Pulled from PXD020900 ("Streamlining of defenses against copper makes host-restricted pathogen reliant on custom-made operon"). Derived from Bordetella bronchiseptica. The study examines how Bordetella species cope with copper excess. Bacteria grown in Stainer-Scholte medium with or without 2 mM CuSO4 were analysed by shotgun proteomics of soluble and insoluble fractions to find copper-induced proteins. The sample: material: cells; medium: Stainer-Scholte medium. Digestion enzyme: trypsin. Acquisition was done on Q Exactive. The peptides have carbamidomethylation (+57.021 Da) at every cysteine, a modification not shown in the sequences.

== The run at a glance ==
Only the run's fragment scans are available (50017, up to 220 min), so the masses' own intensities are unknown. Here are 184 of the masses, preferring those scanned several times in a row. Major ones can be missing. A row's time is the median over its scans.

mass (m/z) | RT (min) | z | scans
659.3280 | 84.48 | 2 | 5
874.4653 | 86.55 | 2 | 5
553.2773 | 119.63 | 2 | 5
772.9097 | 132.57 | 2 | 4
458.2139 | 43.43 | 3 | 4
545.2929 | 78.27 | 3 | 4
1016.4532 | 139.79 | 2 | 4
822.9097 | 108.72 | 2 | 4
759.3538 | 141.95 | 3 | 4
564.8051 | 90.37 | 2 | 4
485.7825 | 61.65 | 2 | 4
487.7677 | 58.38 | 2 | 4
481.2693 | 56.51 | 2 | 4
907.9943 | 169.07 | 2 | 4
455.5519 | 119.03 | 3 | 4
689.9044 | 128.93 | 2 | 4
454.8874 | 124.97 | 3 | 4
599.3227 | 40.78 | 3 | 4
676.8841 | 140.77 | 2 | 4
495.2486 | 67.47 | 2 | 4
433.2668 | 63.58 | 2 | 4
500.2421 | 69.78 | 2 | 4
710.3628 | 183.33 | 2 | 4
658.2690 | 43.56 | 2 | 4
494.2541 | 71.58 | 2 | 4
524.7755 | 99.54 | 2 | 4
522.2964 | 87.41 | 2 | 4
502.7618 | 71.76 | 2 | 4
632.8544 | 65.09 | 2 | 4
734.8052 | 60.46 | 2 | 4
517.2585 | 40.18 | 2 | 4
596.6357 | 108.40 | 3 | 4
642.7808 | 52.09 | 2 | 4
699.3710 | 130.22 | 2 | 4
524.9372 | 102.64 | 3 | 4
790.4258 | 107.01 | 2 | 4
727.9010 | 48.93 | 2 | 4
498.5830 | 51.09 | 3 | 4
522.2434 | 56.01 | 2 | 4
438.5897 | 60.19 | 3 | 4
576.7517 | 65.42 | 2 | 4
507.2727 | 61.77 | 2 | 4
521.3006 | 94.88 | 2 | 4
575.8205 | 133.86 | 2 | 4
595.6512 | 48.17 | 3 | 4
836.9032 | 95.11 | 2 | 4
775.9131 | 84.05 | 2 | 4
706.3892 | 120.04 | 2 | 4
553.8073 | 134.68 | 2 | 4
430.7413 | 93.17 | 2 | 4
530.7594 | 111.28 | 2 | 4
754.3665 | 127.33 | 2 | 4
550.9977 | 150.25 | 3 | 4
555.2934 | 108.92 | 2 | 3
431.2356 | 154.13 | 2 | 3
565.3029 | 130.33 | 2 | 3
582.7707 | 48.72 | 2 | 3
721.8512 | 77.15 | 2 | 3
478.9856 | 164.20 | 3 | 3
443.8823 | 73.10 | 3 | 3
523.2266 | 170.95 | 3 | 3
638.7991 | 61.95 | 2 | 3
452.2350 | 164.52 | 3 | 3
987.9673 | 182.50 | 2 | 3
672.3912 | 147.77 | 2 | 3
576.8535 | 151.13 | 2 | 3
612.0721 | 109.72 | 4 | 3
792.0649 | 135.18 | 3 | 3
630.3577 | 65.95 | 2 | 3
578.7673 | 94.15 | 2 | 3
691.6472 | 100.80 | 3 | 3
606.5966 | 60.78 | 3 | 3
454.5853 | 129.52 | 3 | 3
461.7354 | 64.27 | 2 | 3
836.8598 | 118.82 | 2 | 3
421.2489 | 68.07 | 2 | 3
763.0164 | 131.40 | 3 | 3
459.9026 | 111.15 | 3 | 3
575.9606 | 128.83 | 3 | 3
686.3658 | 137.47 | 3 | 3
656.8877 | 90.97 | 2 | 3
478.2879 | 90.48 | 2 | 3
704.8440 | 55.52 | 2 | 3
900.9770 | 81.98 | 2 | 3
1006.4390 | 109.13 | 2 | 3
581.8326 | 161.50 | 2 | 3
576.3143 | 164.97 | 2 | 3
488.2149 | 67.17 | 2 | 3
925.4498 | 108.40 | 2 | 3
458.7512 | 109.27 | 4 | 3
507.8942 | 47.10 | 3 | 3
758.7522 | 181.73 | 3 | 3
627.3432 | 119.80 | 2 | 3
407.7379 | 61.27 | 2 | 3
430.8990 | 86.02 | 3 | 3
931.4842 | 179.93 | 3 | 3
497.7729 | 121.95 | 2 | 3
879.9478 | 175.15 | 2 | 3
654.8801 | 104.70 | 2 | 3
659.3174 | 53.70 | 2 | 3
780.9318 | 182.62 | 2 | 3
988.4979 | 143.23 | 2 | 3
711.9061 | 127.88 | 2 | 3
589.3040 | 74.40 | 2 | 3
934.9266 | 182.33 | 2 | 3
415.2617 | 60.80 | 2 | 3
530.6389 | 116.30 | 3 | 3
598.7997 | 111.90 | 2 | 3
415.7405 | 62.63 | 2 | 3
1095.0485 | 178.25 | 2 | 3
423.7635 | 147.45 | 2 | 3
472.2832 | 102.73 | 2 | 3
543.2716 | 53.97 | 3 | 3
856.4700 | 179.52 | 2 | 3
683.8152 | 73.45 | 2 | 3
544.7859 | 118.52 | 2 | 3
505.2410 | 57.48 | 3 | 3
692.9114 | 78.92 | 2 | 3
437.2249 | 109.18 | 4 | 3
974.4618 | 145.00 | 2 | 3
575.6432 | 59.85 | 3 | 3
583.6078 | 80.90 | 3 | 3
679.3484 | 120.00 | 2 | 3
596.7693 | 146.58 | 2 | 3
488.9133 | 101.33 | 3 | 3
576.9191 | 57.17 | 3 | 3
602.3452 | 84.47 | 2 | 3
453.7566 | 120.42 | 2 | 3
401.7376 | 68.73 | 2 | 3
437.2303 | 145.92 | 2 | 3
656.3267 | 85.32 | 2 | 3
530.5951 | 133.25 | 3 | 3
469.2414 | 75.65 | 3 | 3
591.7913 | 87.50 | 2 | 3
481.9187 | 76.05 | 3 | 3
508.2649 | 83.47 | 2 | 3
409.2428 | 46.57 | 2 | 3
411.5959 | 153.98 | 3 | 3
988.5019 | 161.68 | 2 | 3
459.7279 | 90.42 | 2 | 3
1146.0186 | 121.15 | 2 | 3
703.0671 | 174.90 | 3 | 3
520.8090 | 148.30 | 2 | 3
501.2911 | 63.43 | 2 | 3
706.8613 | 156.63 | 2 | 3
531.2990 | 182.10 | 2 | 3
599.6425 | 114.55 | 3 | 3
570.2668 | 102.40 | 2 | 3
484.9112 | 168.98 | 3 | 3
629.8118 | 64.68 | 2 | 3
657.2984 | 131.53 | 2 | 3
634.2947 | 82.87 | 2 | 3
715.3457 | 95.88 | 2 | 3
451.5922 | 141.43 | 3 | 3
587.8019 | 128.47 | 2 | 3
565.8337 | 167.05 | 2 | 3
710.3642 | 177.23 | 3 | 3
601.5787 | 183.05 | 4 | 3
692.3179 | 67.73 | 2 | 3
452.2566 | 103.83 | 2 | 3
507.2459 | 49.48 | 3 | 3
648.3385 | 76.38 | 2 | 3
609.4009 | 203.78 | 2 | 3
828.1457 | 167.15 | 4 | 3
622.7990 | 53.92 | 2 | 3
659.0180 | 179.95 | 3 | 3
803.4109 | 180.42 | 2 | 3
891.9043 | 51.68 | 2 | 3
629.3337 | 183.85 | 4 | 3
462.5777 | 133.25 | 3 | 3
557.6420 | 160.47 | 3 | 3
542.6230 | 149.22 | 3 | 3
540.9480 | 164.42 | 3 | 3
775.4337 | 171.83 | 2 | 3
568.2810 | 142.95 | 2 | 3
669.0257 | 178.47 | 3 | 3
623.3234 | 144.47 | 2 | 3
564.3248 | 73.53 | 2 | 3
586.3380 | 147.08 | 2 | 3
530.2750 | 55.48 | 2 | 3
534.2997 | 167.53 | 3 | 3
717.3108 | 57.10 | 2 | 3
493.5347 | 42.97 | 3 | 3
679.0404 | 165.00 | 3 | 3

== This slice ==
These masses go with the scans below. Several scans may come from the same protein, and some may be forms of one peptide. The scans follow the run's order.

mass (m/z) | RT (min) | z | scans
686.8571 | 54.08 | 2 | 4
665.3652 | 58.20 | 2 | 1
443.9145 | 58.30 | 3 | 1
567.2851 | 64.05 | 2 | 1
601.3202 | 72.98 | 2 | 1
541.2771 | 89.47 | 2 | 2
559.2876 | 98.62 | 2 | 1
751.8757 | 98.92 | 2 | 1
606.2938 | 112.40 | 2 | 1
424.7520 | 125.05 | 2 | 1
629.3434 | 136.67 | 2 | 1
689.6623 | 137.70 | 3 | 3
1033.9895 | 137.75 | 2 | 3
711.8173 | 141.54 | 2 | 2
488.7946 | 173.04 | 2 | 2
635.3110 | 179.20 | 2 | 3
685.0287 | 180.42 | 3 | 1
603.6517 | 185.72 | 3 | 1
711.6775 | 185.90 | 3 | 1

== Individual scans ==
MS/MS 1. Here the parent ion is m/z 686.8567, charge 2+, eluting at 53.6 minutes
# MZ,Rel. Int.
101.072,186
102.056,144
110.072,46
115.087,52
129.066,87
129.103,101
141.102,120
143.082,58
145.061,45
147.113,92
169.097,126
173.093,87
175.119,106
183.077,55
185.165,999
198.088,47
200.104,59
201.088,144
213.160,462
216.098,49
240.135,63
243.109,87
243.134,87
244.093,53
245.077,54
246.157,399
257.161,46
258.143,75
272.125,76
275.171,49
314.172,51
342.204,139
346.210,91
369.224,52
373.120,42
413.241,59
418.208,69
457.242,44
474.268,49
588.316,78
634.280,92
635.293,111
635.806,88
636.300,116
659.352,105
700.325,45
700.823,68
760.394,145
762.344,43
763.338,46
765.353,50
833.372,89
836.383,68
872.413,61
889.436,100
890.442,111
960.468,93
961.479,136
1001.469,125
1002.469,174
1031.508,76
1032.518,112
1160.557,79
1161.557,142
Peak annotations: a2 (185.165); b2 (213.160); immonium Q (101.072); y7 (760.394); immonium E (102.056); b3 (342.204); y8 13C (890.442); y6 (659.352); y1-H2O (129.103); y8 (889.436); y9 (960.468); y1 (147.113); y3 (346.210); y11 (1160.557); y5 (588.316); internal EAA (272.125); y10 (1031.508); y2-NH3 (258.143); y8-NH3 (872.413); b4 (413.241); internal IEA (314.172); y4 (474.268); y2 (275.171); y2-H2O (257.161); y4-NH3 (457.242)
Assignment: VIEAAETANQAQK
Posterior probability: 99%
Another precursor seems to contribute: RRGDAAAAGEAGADEAGSQPAAQSEGDAR, 4+, precursor 686.32. Ions: y1 (175.119); y2 (246.157); y4 (418.208); y6 (634.280); y7 (762.344); y8 (833.372); y10 (1001.469)

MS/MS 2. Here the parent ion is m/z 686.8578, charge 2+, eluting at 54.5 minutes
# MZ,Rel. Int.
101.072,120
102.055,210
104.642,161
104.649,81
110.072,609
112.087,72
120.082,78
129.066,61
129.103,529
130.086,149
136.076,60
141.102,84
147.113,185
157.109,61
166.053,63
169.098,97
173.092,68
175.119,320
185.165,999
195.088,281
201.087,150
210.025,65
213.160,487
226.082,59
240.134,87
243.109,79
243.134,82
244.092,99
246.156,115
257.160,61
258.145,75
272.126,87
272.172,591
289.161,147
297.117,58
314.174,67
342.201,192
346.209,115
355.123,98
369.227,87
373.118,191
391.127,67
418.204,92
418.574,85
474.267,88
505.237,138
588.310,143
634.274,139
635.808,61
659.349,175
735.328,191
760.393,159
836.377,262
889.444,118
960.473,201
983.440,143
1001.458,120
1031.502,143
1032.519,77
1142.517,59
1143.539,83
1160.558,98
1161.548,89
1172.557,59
Same precursor as scan 1. The peaks in common include scan 1's y4, y5, y6, y7, y8, y9, y10 and y11.
Peak annotations: a2 (185.165); y1-H2O (129.103); b2 (213.160); immonium E (102.055); y9 (960.473); b3 (342.201); y1 (147.113); y6 (659.349); y7 (760.393); y1-NH3 (130.086); y5 (588.310); y10 (1031.502); immonium Q (101.072); y8 (889.444); y3 (346.209); y11 (1160.558); y4 (474.267); internal EAA (272.126); y11-NH3 (1143.539); y2-NH3 (258.145); y2-H2O (257.160)
Assignment: VIEAAETANQAQK
Posterior probability: 99%
Another precursor seems to contribute: ENM[Oxidation]FTTESENR, 2+, precursor 687.28. Ions: y1 (175.119); b2 (244.092); y2 (289.161); b3 (391.127); y3 (418.204); y4 (505.237); y6 (735.328); y7 (836.377); y8 (983.440)

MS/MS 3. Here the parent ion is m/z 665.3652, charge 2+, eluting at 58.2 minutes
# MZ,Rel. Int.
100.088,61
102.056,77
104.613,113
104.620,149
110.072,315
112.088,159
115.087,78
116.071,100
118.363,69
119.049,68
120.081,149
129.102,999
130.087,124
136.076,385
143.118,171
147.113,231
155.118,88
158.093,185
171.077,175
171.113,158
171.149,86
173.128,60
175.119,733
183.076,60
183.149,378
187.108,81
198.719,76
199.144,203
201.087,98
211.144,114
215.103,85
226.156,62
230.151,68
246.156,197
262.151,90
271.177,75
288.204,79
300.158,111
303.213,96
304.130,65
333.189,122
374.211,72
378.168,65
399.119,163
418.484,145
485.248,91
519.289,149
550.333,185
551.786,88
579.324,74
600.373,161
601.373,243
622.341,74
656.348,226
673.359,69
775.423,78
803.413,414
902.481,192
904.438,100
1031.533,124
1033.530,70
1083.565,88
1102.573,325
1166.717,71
Peak annotations: y1 (175.119); y7 (803.413); y10 (1102.573); immonium H (110.072); y6 (656.348); y8 (902.481); y1-NH3 (158.093); immonium R-NH3 (112.088); immonium F (120.081); y5 (519.289); y9 (1031.533); y3 (333.189); b2-NH3 (211.144); internal VAE (300.158); y2 (262.151); y10^2+ (551.786); immonium E (102.056)
Assignment: KVAEVFHSVASR
Posterior probability: 99%

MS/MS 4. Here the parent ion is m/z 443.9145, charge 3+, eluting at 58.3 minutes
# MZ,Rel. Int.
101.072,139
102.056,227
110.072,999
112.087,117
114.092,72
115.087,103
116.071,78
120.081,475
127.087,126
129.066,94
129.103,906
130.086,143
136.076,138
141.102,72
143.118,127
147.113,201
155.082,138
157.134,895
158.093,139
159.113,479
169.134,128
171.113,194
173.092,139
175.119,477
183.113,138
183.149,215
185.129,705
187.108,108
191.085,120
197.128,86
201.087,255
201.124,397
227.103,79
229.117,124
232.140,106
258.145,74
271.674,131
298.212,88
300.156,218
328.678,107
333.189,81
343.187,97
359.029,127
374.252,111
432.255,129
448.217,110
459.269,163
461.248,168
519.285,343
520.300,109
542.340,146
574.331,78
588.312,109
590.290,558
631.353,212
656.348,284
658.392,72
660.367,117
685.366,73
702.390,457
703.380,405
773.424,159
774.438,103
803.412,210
The same neutral mass as scan 3, at another charge and at about the same time. The peaks in common include that scan's y1, y3, y5, y6 and y7.
Peak annotations: immonium H (110.072); y1 (175.119); immonium F (120.081); y5 (519.285); y6 (656.348); immonium E (102.056); internal VAE (300.156); y7 (803.412); y1-NH3 (158.093); y4 (432.255); immonium R-NH3 (112.087); y6^2+ (328.678); y3 (333.189); internal SVA (258.145); b3-H2O^2+ (141.102)
Assignment: KVAEVFHSVASR
Posterior probability: 99%

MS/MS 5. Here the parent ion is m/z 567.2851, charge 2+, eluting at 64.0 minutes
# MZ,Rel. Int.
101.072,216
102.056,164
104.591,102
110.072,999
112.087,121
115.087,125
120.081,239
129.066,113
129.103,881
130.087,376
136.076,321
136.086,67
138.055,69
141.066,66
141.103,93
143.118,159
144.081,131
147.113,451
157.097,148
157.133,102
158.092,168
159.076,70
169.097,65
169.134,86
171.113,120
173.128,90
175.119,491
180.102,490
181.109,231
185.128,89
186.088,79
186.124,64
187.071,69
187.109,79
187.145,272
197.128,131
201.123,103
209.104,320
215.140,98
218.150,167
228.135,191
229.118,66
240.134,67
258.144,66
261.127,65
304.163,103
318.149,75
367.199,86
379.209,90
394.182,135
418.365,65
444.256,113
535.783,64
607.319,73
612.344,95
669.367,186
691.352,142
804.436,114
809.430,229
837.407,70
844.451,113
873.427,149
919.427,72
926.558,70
Peak annotations: y1 (175.119); immonium Q (101.072); y1-NH3 (158.092); immonium E (102.056); a2 (115.087); immonium R-NH3 (112.087); y7 (844.451); y2 (304.163)
Assignment: AAM[Oxidation]QEVLAER
Posterior probability: 90%

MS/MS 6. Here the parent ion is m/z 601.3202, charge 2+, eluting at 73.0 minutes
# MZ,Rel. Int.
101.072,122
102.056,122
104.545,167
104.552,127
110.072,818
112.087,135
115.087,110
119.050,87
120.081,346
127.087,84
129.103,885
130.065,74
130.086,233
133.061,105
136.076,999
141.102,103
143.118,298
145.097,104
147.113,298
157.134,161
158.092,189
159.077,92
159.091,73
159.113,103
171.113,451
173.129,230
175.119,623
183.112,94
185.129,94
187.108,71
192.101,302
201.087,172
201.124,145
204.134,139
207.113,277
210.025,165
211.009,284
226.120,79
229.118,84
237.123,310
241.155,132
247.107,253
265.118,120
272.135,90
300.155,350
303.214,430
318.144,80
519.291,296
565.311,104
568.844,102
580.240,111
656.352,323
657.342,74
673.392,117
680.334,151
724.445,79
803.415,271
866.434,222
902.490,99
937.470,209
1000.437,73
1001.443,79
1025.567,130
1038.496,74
Against scan 3, the neutral mass is about 128.09 Da lighter. Recurring here: scan 3's y1, y5, y6, y7 and y8.
Peak annotations: immonium H (110.072); y1 (175.119); b2 (171.113); b3 (300.155); immonium F (120.081); y6 (656.352); a2 (143.118); y5 (519.291); y7 (803.415); y1-NH3 (158.092); immonium R-NH3 (112.087); immonium E (102.056); y8 (902.490)
Assignment: VAEVFHSVASR
Posterior probability: 99%
Another precursor seems to contribute: YTASVDFDKR, 2+, precursor 601.30. Ions: b2 (265.118); y2 (303.214); y4 (565.311); y5 (680.334); y7 (866.434); y8 (937.470)

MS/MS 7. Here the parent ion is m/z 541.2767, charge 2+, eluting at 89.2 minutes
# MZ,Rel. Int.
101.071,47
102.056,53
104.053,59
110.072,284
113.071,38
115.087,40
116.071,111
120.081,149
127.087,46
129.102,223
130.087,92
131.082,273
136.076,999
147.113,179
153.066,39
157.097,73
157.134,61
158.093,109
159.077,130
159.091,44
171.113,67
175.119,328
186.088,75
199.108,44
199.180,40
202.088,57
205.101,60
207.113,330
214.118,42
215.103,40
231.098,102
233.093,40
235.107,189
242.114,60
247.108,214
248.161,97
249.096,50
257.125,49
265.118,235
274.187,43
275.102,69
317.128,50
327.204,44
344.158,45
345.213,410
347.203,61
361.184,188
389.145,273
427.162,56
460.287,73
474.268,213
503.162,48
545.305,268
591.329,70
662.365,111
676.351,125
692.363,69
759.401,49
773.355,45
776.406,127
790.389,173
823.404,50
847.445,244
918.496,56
Peak annotations: immonium Y (136.076); a2 (207.113); y1 (175.119); y8 (847.445); b2 (235.107); y7 (776.406); y6 (662.365); y1-NH3 (158.093); y4 (460.287); y5 (591.329); y3 (347.203); immonium M (104.053); internal NAM (317.128); internal AAN (257.125)
Assignment: YAANAMLATR
Posterior probability: 99%

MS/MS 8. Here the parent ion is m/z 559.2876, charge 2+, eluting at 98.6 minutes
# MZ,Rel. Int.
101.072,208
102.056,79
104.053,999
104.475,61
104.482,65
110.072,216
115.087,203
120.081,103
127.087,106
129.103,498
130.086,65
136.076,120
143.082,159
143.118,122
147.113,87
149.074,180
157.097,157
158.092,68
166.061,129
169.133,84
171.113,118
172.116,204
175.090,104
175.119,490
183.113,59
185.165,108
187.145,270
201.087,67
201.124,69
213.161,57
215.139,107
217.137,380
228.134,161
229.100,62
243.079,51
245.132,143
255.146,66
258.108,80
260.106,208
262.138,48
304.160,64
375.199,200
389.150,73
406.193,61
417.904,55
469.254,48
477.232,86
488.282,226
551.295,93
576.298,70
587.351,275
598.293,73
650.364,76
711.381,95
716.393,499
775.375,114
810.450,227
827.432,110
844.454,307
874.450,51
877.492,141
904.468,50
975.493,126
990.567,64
Against scan 5, this peptide measures about 16.00 Da lighter. Shared peaks include that scan's y1, y2 and y7.
Peak annotations: immonium M (104.053); y6 (716.393); y1 (175.119); y7 (844.454); y5 (587.351); y4 (488.282); immonium Q (101.072); a2 (115.087); y3 (375.199); b2 (143.082); y8 (975.493); y7-NH3 (827.432); immonium E (102.056); internal MQE (389.150); y1-NH3 (158.092); y2 (304.160)
Assignment: AAMQEVLAER
Posterior probability: 99%
Another precursor seems to contribute: KLNLVGVGYR, 2+, precursor 559.84. Ions: y5 (551.295); y6 (650.364); y8 (877.492); y9 (990.567)

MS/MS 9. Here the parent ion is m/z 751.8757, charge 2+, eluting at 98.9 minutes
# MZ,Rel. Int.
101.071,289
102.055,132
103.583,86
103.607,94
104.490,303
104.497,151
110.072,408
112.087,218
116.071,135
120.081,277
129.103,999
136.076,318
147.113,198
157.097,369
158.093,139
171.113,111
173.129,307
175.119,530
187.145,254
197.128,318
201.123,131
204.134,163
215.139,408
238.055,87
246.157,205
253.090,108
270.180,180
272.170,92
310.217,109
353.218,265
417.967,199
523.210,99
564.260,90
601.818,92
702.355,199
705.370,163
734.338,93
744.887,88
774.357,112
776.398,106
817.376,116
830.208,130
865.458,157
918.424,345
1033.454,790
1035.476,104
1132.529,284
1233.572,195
Peak annotations: a2 (129.103); y9 (1033.454); y1 (175.119); internal LT (215.139); b2 (157.097); y8 (918.424); internal LT-H2O (197.128); internal TV-CO (173.129); immonium Q (101.071); y10 (1132.529); b4-H2O (353.218); internal LT-CO (187.145); immonium R-NH3 (112.087); y2 (246.157); y6 (702.355); y11 (1233.572); b3 (270.180); y1-NH3 (158.093); immonium E (102.055); internal TV (201.123); y7 (817.376)
Assignment: GVLTVDTDEQAQAR
Posterior probability: 99%

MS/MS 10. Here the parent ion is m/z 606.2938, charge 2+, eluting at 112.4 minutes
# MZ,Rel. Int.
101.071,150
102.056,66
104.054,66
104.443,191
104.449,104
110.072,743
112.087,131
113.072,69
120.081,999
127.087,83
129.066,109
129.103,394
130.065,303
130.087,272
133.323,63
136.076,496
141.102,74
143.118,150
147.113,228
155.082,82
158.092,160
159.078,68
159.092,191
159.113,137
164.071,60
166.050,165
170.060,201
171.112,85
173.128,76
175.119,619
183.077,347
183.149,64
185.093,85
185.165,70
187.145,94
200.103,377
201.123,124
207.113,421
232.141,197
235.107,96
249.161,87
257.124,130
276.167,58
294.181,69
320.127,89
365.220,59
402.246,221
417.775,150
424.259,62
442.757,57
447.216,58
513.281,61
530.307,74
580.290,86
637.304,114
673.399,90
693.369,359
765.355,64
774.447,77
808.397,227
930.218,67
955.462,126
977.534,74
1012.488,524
Peak annotations: immonium F (120.081); y1 (175.119); y9 (1012.488); immonium Y (136.076); b2 (200.103); y6 (693.369); b2-NH3 (183.077); y7 (808.397); y4 (402.246); y2 (232.141); y1-NH3 (158.092); immonium Q (101.071); internal GI-CO (143.118); immonium R-NH3 (112.087); b3 (257.124); y8 (955.462); internal GFD (320.127); internal GI (171.112); y5 (530.307); y5-NH3 (513.281)
Assignment: AQGFDYQGIGR
Posterior probability: 99%

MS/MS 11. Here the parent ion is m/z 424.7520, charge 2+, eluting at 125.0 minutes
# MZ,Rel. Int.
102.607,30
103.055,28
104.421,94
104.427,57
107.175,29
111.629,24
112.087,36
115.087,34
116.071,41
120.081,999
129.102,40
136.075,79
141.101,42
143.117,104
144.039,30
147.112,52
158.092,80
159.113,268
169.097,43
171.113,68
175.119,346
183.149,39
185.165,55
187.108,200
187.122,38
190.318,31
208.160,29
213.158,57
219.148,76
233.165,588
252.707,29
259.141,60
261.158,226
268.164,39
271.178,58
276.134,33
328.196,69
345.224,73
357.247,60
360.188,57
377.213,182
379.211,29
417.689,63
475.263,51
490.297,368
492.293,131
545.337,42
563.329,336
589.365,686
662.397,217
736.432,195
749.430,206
Peak annotations: immonium F (120.081); y1 (175.119); y5 (563.329); a2 (159.113); y6 (662.397); y7 (749.430); b2 (187.108); y4 (492.293); internal VA-CO (143.117); y1-NH3 (158.092); y3 (345.224); y3-NH3 (328.196); internal VA (171.113); y2-NH3 (271.178); y4-NH3 (475.263); b2-H2O (169.097); b3-H2O (268.164); immonium R-NH3 (112.087); internal AFG (276.134)
Assignment: VSVAFGLR
Posterior probability: 99%
Another precursor seems to contribute: LFVLTTR, 2+, precursor 425.26. Ions: b2 (261.158); y3 (377.213); y4 (490.297); y5 (589.365); y6 (736.432)

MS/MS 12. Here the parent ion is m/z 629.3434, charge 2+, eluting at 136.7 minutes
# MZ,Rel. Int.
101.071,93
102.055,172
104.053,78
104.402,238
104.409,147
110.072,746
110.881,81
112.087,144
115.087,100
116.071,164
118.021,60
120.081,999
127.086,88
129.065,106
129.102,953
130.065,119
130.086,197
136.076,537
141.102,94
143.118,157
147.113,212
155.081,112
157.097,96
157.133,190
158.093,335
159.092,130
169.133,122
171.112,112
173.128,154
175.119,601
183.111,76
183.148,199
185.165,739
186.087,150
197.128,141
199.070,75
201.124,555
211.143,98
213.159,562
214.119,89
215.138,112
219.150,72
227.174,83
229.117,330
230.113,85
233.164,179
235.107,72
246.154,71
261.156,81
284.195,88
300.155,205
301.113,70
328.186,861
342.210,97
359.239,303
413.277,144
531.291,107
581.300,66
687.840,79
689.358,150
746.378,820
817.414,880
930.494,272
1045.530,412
Peak annotations: y9 (817.414); b3 (328.186); y8 (746.378); a2 (185.165); y1 (175.119); b2 (213.159); y11 (1045.530); y1-NH3 (158.093); y3 (359.239); y10 (930.494); internal DIA (300.155); internal AGG (186.087); y7 (689.358); immonium R-NH3 (112.087); y5 (531.291); y3-NH3 (342.210); y2 (246.154)
Assignment: VLDIAGGTGDLAR
Posterior probability: 99%

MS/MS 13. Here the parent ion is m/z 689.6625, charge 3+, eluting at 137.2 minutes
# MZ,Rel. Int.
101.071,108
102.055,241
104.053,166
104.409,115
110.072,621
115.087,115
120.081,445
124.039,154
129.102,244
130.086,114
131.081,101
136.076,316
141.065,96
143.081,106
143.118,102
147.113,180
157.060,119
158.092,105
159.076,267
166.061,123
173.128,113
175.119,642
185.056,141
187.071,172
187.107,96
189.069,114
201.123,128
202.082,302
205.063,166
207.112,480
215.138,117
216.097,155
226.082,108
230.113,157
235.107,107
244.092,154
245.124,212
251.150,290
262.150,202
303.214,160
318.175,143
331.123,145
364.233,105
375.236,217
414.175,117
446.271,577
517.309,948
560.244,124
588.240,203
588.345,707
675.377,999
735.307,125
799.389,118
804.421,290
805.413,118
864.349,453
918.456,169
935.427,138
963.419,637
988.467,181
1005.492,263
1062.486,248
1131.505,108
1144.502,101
Peak annotations: y7 (675.377); y5 (517.309); y6 (588.345); y1 (175.119); b8 (963.419); immonium H (110.072); y4 (446.271); b7 (864.349); immonium F (120.081); immonium Y (136.076); internal SN (202.082); y8 (804.421); a2 (159.076); y10 (1005.492); b9 (1062.486); immonium E (102.055); y3 (375.236); y2-NH3 (245.124); b5 (588.240); y2 (262.150); y10-NH3 (988.467); b2 (187.071); y9 (918.456); internal SAA (230.113); internal NE-CO (216.097); internal NE (244.092); internal SNE (331.123); a8 (935.427); internal IS (201.123); b6 (735.307); a5 (560.244); internal HFE (414.175); internal AA-CO (115.087); internal IS-CO (173.128); b10-H2O (1131.505); internal NE-H2O (226.082); internal AA (143.081); y1-NH3 (158.092); internal VS (187.107)
Assignment: GETYHFEVVSNESAAAISR
Posterior probability: 99%

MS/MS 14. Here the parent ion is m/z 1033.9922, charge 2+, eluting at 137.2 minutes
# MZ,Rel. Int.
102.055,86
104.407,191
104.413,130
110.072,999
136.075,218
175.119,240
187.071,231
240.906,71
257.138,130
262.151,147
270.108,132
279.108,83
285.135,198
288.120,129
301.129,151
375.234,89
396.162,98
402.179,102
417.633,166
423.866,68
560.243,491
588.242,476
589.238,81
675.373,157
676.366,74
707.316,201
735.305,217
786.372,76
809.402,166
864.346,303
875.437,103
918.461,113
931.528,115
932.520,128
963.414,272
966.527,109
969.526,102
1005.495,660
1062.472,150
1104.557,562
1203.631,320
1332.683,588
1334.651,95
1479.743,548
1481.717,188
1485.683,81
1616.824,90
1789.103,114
The same neutral mass as scan 13, at another charge and at about the same time. Recurring here: scan 13's b8, b9, y1, y2, y3, y7, y9 and y10.
Peak annotations: immonium H (110.072); y10 (1005.495); y13 (1332.683); y11 (1104.557); y14 (1479.743); a5 (560.243); b5 (588.242); y12 (1203.631); b7 (864.346); b8 (963.414); y1 (175.119); b2 (187.071); immonium Y (136.075); b6 (735.305); a6 (707.316); internal HF (285.135); y7 (675.373); internal YH (301.129); b9 (1062.472); y2 (262.151); b3-H2O (270.108); internal HF-CO (257.138); b3 (288.120); y9 (918.461); internal TYH (402.179); y15 (1616.824); y3 (375.234); immonium E (102.055)
Assignment: GETYHFEVVSNESAAAISR
Posterior probability: 99%

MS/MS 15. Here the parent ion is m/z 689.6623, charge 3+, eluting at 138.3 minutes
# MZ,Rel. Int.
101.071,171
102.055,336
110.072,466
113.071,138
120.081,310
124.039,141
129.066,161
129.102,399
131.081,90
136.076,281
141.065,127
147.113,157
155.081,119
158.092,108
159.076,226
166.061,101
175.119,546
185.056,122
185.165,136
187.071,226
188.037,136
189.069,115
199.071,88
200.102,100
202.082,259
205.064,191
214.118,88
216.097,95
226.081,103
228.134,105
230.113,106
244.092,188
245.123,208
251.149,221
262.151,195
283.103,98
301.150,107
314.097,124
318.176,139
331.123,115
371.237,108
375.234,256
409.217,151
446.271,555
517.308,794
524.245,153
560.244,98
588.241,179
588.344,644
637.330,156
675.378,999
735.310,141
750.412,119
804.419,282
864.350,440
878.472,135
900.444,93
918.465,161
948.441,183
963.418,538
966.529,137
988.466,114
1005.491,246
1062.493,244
The same precursor as scan 13. Shared peaks include that scan's y3, y4, y5, y6, y7, y8, y9 and y10.
Peak annotations: y7 (675.378); y5 (517.308); y6 (588.344); y4 (446.271); y1 (175.119); b8 (963.418); immonium H (110.072); b7 (864.350); immonium E (102.055); immonium F (120.081); y8 (804.419); immonium Y (136.076); internal SN (202.082); y3 (375.234); y10 (1005.491); b9 (1062.493); b2 (187.071); a2 (159.076); y2-NH3 (245.123); y2 (262.151); internal NE (244.092); b5 (588.241); y9 (918.465); b6 (735.310); internal SNE (331.123); y10-NH3 (988.466); y1-NH3 (158.092); internal VSN (301.150); internal SAA (230.113); internal NE-H2O (226.081); a5 (560.244); internal NE-CO (216.097); y9-H2O (900.444); internal AAA (214.118)
Assignment: GETYHFEVVSNESAAAISR
Posterior probability: 99%

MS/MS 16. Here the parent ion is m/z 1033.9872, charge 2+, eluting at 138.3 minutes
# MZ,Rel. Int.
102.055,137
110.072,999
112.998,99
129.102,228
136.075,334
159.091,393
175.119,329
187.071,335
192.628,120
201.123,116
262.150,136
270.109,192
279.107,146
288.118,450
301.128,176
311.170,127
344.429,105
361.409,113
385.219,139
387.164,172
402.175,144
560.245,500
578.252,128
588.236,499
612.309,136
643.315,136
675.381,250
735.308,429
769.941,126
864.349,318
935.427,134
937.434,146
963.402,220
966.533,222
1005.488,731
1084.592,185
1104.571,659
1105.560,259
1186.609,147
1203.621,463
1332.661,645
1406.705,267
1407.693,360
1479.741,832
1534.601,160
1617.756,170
Same neutral mass as scan 15, in a different charge state and at about the same time. Shared peaks include scan 15's b5, b6, b7, b8, y1, y2, y7 and y10.
Peak annotations: immonium H (110.072); y14 (1479.741); y10 (1005.488); y11 (1104.571); y13 (1332.661); a5 (560.245); b5 (588.236); y12 (1203.621); b3 (288.118); b6 (735.308); b2 (187.071); immonium Y (136.075); y1 (175.119); b7 (864.349); y7 (675.381); b8 (963.402); b3-H2O (270.109); internal YH (301.128); y12-NH3 (1186.609); internal TYH (402.175); immonium E (102.055); y2 (262.150); a8 (935.427); internal IS (201.123)
Assignment: GETYHFEVVSNESAAAISR
Posterior probability: 99%

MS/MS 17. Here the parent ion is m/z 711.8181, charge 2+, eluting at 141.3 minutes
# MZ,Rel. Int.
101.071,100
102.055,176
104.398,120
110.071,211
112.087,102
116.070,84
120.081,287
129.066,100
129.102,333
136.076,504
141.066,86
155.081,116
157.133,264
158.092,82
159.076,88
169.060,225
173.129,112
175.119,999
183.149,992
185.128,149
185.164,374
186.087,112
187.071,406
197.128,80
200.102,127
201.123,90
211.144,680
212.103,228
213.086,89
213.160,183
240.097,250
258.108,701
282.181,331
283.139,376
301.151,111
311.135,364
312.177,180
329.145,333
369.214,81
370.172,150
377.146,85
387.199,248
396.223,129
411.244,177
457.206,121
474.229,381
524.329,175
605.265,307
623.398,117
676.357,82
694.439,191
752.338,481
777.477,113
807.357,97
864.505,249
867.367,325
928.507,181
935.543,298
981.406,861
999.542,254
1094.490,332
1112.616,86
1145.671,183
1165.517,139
Peak annotations: y1 (175.119); y8 (981.406); b3 (258.108); y6 (752.338); b2 (187.071); y4 (474.229); b4-H2O (311.135); b4 (329.145); y9 (1094.490); y7 (867.367); y5 (605.265); immonium F (120.081); internal AI-CO (157.133); b3-H2O (240.097); y3 (387.199); b2-H2O (169.060); a1 (102.055); y3-NH3 (370.172); internal AI (185.128); y10 (1165.517); internal GAA (200.102); y4-NH3 (457.206); a4 (301.151); immonium R-NH3 (112.087); internal GA (129.066); internal GA-CO (101.071); internal PD (213.086); a2 (159.076); internal NDF (377.146); y1-NH3 (158.092)
Assignment: EGAAINDFMSPDR
Posterior probability: 99%
Another precursor seems to contribute: VLPLASM[Oxidation]AVLVHR, 2+, precursor 711.42. Ions: b2 (213.160); y2 (312.177); y3 (411.244); y4 (524.329); y5 (623.398); y8 (928.507); y9 (999.542); y10 (1112.616)

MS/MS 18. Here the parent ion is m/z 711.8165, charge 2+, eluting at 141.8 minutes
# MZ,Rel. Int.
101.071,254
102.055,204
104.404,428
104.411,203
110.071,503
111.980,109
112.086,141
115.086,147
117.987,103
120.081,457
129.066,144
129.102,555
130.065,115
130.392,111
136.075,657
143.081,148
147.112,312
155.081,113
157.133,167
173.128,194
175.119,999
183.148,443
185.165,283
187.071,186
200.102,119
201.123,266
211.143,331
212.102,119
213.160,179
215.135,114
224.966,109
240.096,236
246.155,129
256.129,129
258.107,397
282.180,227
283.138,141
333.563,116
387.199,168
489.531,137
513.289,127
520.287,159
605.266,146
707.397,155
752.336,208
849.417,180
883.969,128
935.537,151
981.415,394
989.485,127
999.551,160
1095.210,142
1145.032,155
Same precursor as scan 17. Shared peaks include scan 17's b2, b3, y1, y3, y5, y6 and y8.
Peak annotations: y1 (175.119); immonium F (120.081); b3 (258.107); y8 (981.415); b3-H2O (240.096); y6 (752.336); a1 (102.055); b2 (187.071); y3 (387.199); y5 (605.266); immonium R-NH3 (112.086); internal GAA (200.102)
Assignment: EGAAINDFMSPDR
Posterior probability: 99%

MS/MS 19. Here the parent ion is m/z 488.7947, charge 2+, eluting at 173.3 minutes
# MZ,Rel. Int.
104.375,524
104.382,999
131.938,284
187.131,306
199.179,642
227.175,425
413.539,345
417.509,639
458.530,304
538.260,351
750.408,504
Peak annotations: a2 (199.179); y6 (750.408); b2 (227.175); y4 (538.260)
Assignment: LLVLEFSR
Posterior probability: 60%

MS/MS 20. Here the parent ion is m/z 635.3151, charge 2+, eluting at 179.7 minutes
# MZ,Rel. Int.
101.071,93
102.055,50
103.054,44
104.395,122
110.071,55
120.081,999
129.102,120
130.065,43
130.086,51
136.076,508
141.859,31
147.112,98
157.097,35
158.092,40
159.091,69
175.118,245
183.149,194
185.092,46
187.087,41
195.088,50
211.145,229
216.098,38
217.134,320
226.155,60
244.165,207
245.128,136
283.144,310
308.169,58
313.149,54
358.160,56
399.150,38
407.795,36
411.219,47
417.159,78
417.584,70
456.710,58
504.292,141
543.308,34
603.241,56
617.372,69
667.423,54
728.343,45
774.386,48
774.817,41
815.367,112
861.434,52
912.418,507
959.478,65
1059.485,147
Peak annotations: immonium F (120.081); immonium Y (136.076); y7 (912.418); internal PF-CO (217.134); y1 (175.118); b2 (211.145); a2 (183.149); y8 (1059.485); internal PF (245.128); y6 (815.367); immonium Q (101.071); y7^2+ (456.710); internal PSQ (313.149); internal PS (185.092); y5 (728.343); y1-NH3 (158.092); internal SQ (216.098); internal PS-CO (157.097)
Assignment: LPFPSQYFDR
Posterior probability: 99%

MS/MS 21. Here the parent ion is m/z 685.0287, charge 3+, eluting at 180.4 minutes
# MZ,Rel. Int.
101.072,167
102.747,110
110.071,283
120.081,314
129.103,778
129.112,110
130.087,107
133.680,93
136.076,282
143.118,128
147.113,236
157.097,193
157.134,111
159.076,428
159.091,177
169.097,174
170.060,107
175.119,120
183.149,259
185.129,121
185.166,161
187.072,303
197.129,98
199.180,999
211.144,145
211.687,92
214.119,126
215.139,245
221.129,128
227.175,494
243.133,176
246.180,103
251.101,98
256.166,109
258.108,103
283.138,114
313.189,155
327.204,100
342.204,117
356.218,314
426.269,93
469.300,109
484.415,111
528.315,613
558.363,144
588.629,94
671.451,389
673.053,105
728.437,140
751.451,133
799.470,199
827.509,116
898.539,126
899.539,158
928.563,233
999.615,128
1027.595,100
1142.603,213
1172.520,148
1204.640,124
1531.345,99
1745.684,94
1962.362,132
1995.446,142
Peak annotations: none made
Assignment: no reliable match
Part of the spectrum fits: LIELVATVPANVK, 2+, precursor 683.92. Ions: y1 (147.113); b2 (227.175); y2 (246.180); b3 (356.218); b4 (469.300); y5 (528.315); y8 (799.470); y9 (898.539)

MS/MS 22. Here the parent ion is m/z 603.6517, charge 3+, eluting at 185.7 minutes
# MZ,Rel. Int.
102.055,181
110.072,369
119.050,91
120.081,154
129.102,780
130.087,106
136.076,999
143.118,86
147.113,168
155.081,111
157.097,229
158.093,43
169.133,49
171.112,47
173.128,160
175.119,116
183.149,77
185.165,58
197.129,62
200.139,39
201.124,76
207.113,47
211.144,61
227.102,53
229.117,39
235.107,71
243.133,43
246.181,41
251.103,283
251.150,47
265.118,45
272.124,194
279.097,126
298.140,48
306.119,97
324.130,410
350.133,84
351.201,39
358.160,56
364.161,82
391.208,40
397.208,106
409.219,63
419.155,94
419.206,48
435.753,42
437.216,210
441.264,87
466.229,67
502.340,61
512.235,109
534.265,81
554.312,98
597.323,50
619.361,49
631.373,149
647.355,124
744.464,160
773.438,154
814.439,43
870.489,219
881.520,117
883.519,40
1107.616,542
Peak annotations: immonium Y (136.076); y1-H2O (129.102); b3 (324.130); immonium H (110.072); y8 (870.489); b4 (437.216); a1 (102.055); y1 (147.113); y7 (773.438); b6 (647.355); internal PGLED (512.235); y1-NH3 (130.087); internal EPGL (397.208); b3-H2O (306.119); b5 (534.265); a4 (409.219); internal LED (358.160); b4-H2O (419.206); y8^2+ (435.753); y2 (246.181)
Assignment: EGHIPIYEPGLEDLVK
Posterior probability: 99%

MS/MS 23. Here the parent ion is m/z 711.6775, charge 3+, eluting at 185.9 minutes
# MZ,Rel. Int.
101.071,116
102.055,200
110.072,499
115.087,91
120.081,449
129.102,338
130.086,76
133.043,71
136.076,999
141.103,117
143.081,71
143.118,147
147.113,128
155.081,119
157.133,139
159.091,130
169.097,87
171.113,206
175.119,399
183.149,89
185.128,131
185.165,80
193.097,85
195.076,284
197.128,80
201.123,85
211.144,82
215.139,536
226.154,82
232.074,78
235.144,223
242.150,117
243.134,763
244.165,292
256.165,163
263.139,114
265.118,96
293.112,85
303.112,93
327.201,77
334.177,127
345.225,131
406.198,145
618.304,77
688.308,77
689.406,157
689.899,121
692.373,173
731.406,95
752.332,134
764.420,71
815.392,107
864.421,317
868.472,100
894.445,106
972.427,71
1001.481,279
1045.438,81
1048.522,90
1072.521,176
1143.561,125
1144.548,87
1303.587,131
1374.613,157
Peak annotations: immonium Y (136.076); immonium H (110.072); immonium F (120.081); y1-H2O (129.102); y2 (244.165); y18-H2O^2+ (1001.481); b2 (171.113); a2 (143.118); y7 (752.332); y1 (147.113); b3 (334.177); b7 (894.445); b9 (1048.522); y2-H2O (226.154); b5 (618.304); y1-NH3 (130.086); immonium C(cam) (133.043); y9 (972.427)
Assignment: IGYHFLYPGIGYGGSCFPK
Posterior probability: 99%

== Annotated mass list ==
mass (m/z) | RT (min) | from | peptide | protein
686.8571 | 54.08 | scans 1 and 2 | VIEAAETANQAQK | rkpK
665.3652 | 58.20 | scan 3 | KVAEVFHSVASR | ubiE
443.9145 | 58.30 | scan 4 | KVAEVFHSVASR | ubiE
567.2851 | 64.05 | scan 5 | AAM[Oxidation]QEVLAER | rkpK
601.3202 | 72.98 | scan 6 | VAEVFHSVASR | ubiE
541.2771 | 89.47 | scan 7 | YAANAMLATR | rkpK
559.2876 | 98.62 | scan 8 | AAMQEVLAER | rkpK
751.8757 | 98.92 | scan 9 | GVLTVDTDEQAQAR | ribH
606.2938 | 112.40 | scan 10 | AQGFDYQGIGR | rkpK
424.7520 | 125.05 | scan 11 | VSVAFGLR | ubiE
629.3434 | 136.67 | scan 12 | VLDIAGGTGDLAR | ubiE
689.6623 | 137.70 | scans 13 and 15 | GETYHFEVVSNESAAAISR | ribH
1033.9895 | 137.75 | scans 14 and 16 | GETYHFEVVSNESAAAISR | ribH
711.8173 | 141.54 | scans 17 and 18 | EGAAINDFMSPDR | rkpK
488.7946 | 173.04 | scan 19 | LLVLEFSR (uncertain) | ubiE, if the peptide is right
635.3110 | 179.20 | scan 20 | LPFPSQYFDR | ubiE
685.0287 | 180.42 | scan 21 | not assigned | -
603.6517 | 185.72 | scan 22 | EGHIPIYEPGLEDLVK | rkpK
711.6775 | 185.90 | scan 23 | IGYHFLYPGIGYGGSCFPK | rkpK

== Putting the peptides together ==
- Scans 1, 2, 5, 7, 8, 10, 17, 18, 22 and 23: 7 peptides of UDP-glucose 6-dehydrogenase (rkpK, A0A0H3LY63). These scans cover residues 41-56, 132-141, 158-170, 211-220, 251-269, 287-299 and 429-439 of its 440 residues.
- Scans 3, 4, 6, 11, 12 and 20: 5 peptides of Ubiquinone/menaquinone biosynthesis C-methyltransferase UbiE (ubiE, Q7WF12). These scans cover residues 33-44, 76-88 and 134-151 of its 258 residues. Scan 19 may belong here too.
- Scans 9, 13, 14, 15 and 16: 2 peptides of 6,7-dimethyl-8-ribityllumazine synthase (ribH, Q7WNT3). These scans cover residues 86-104 and 116-129 of its 175 residues.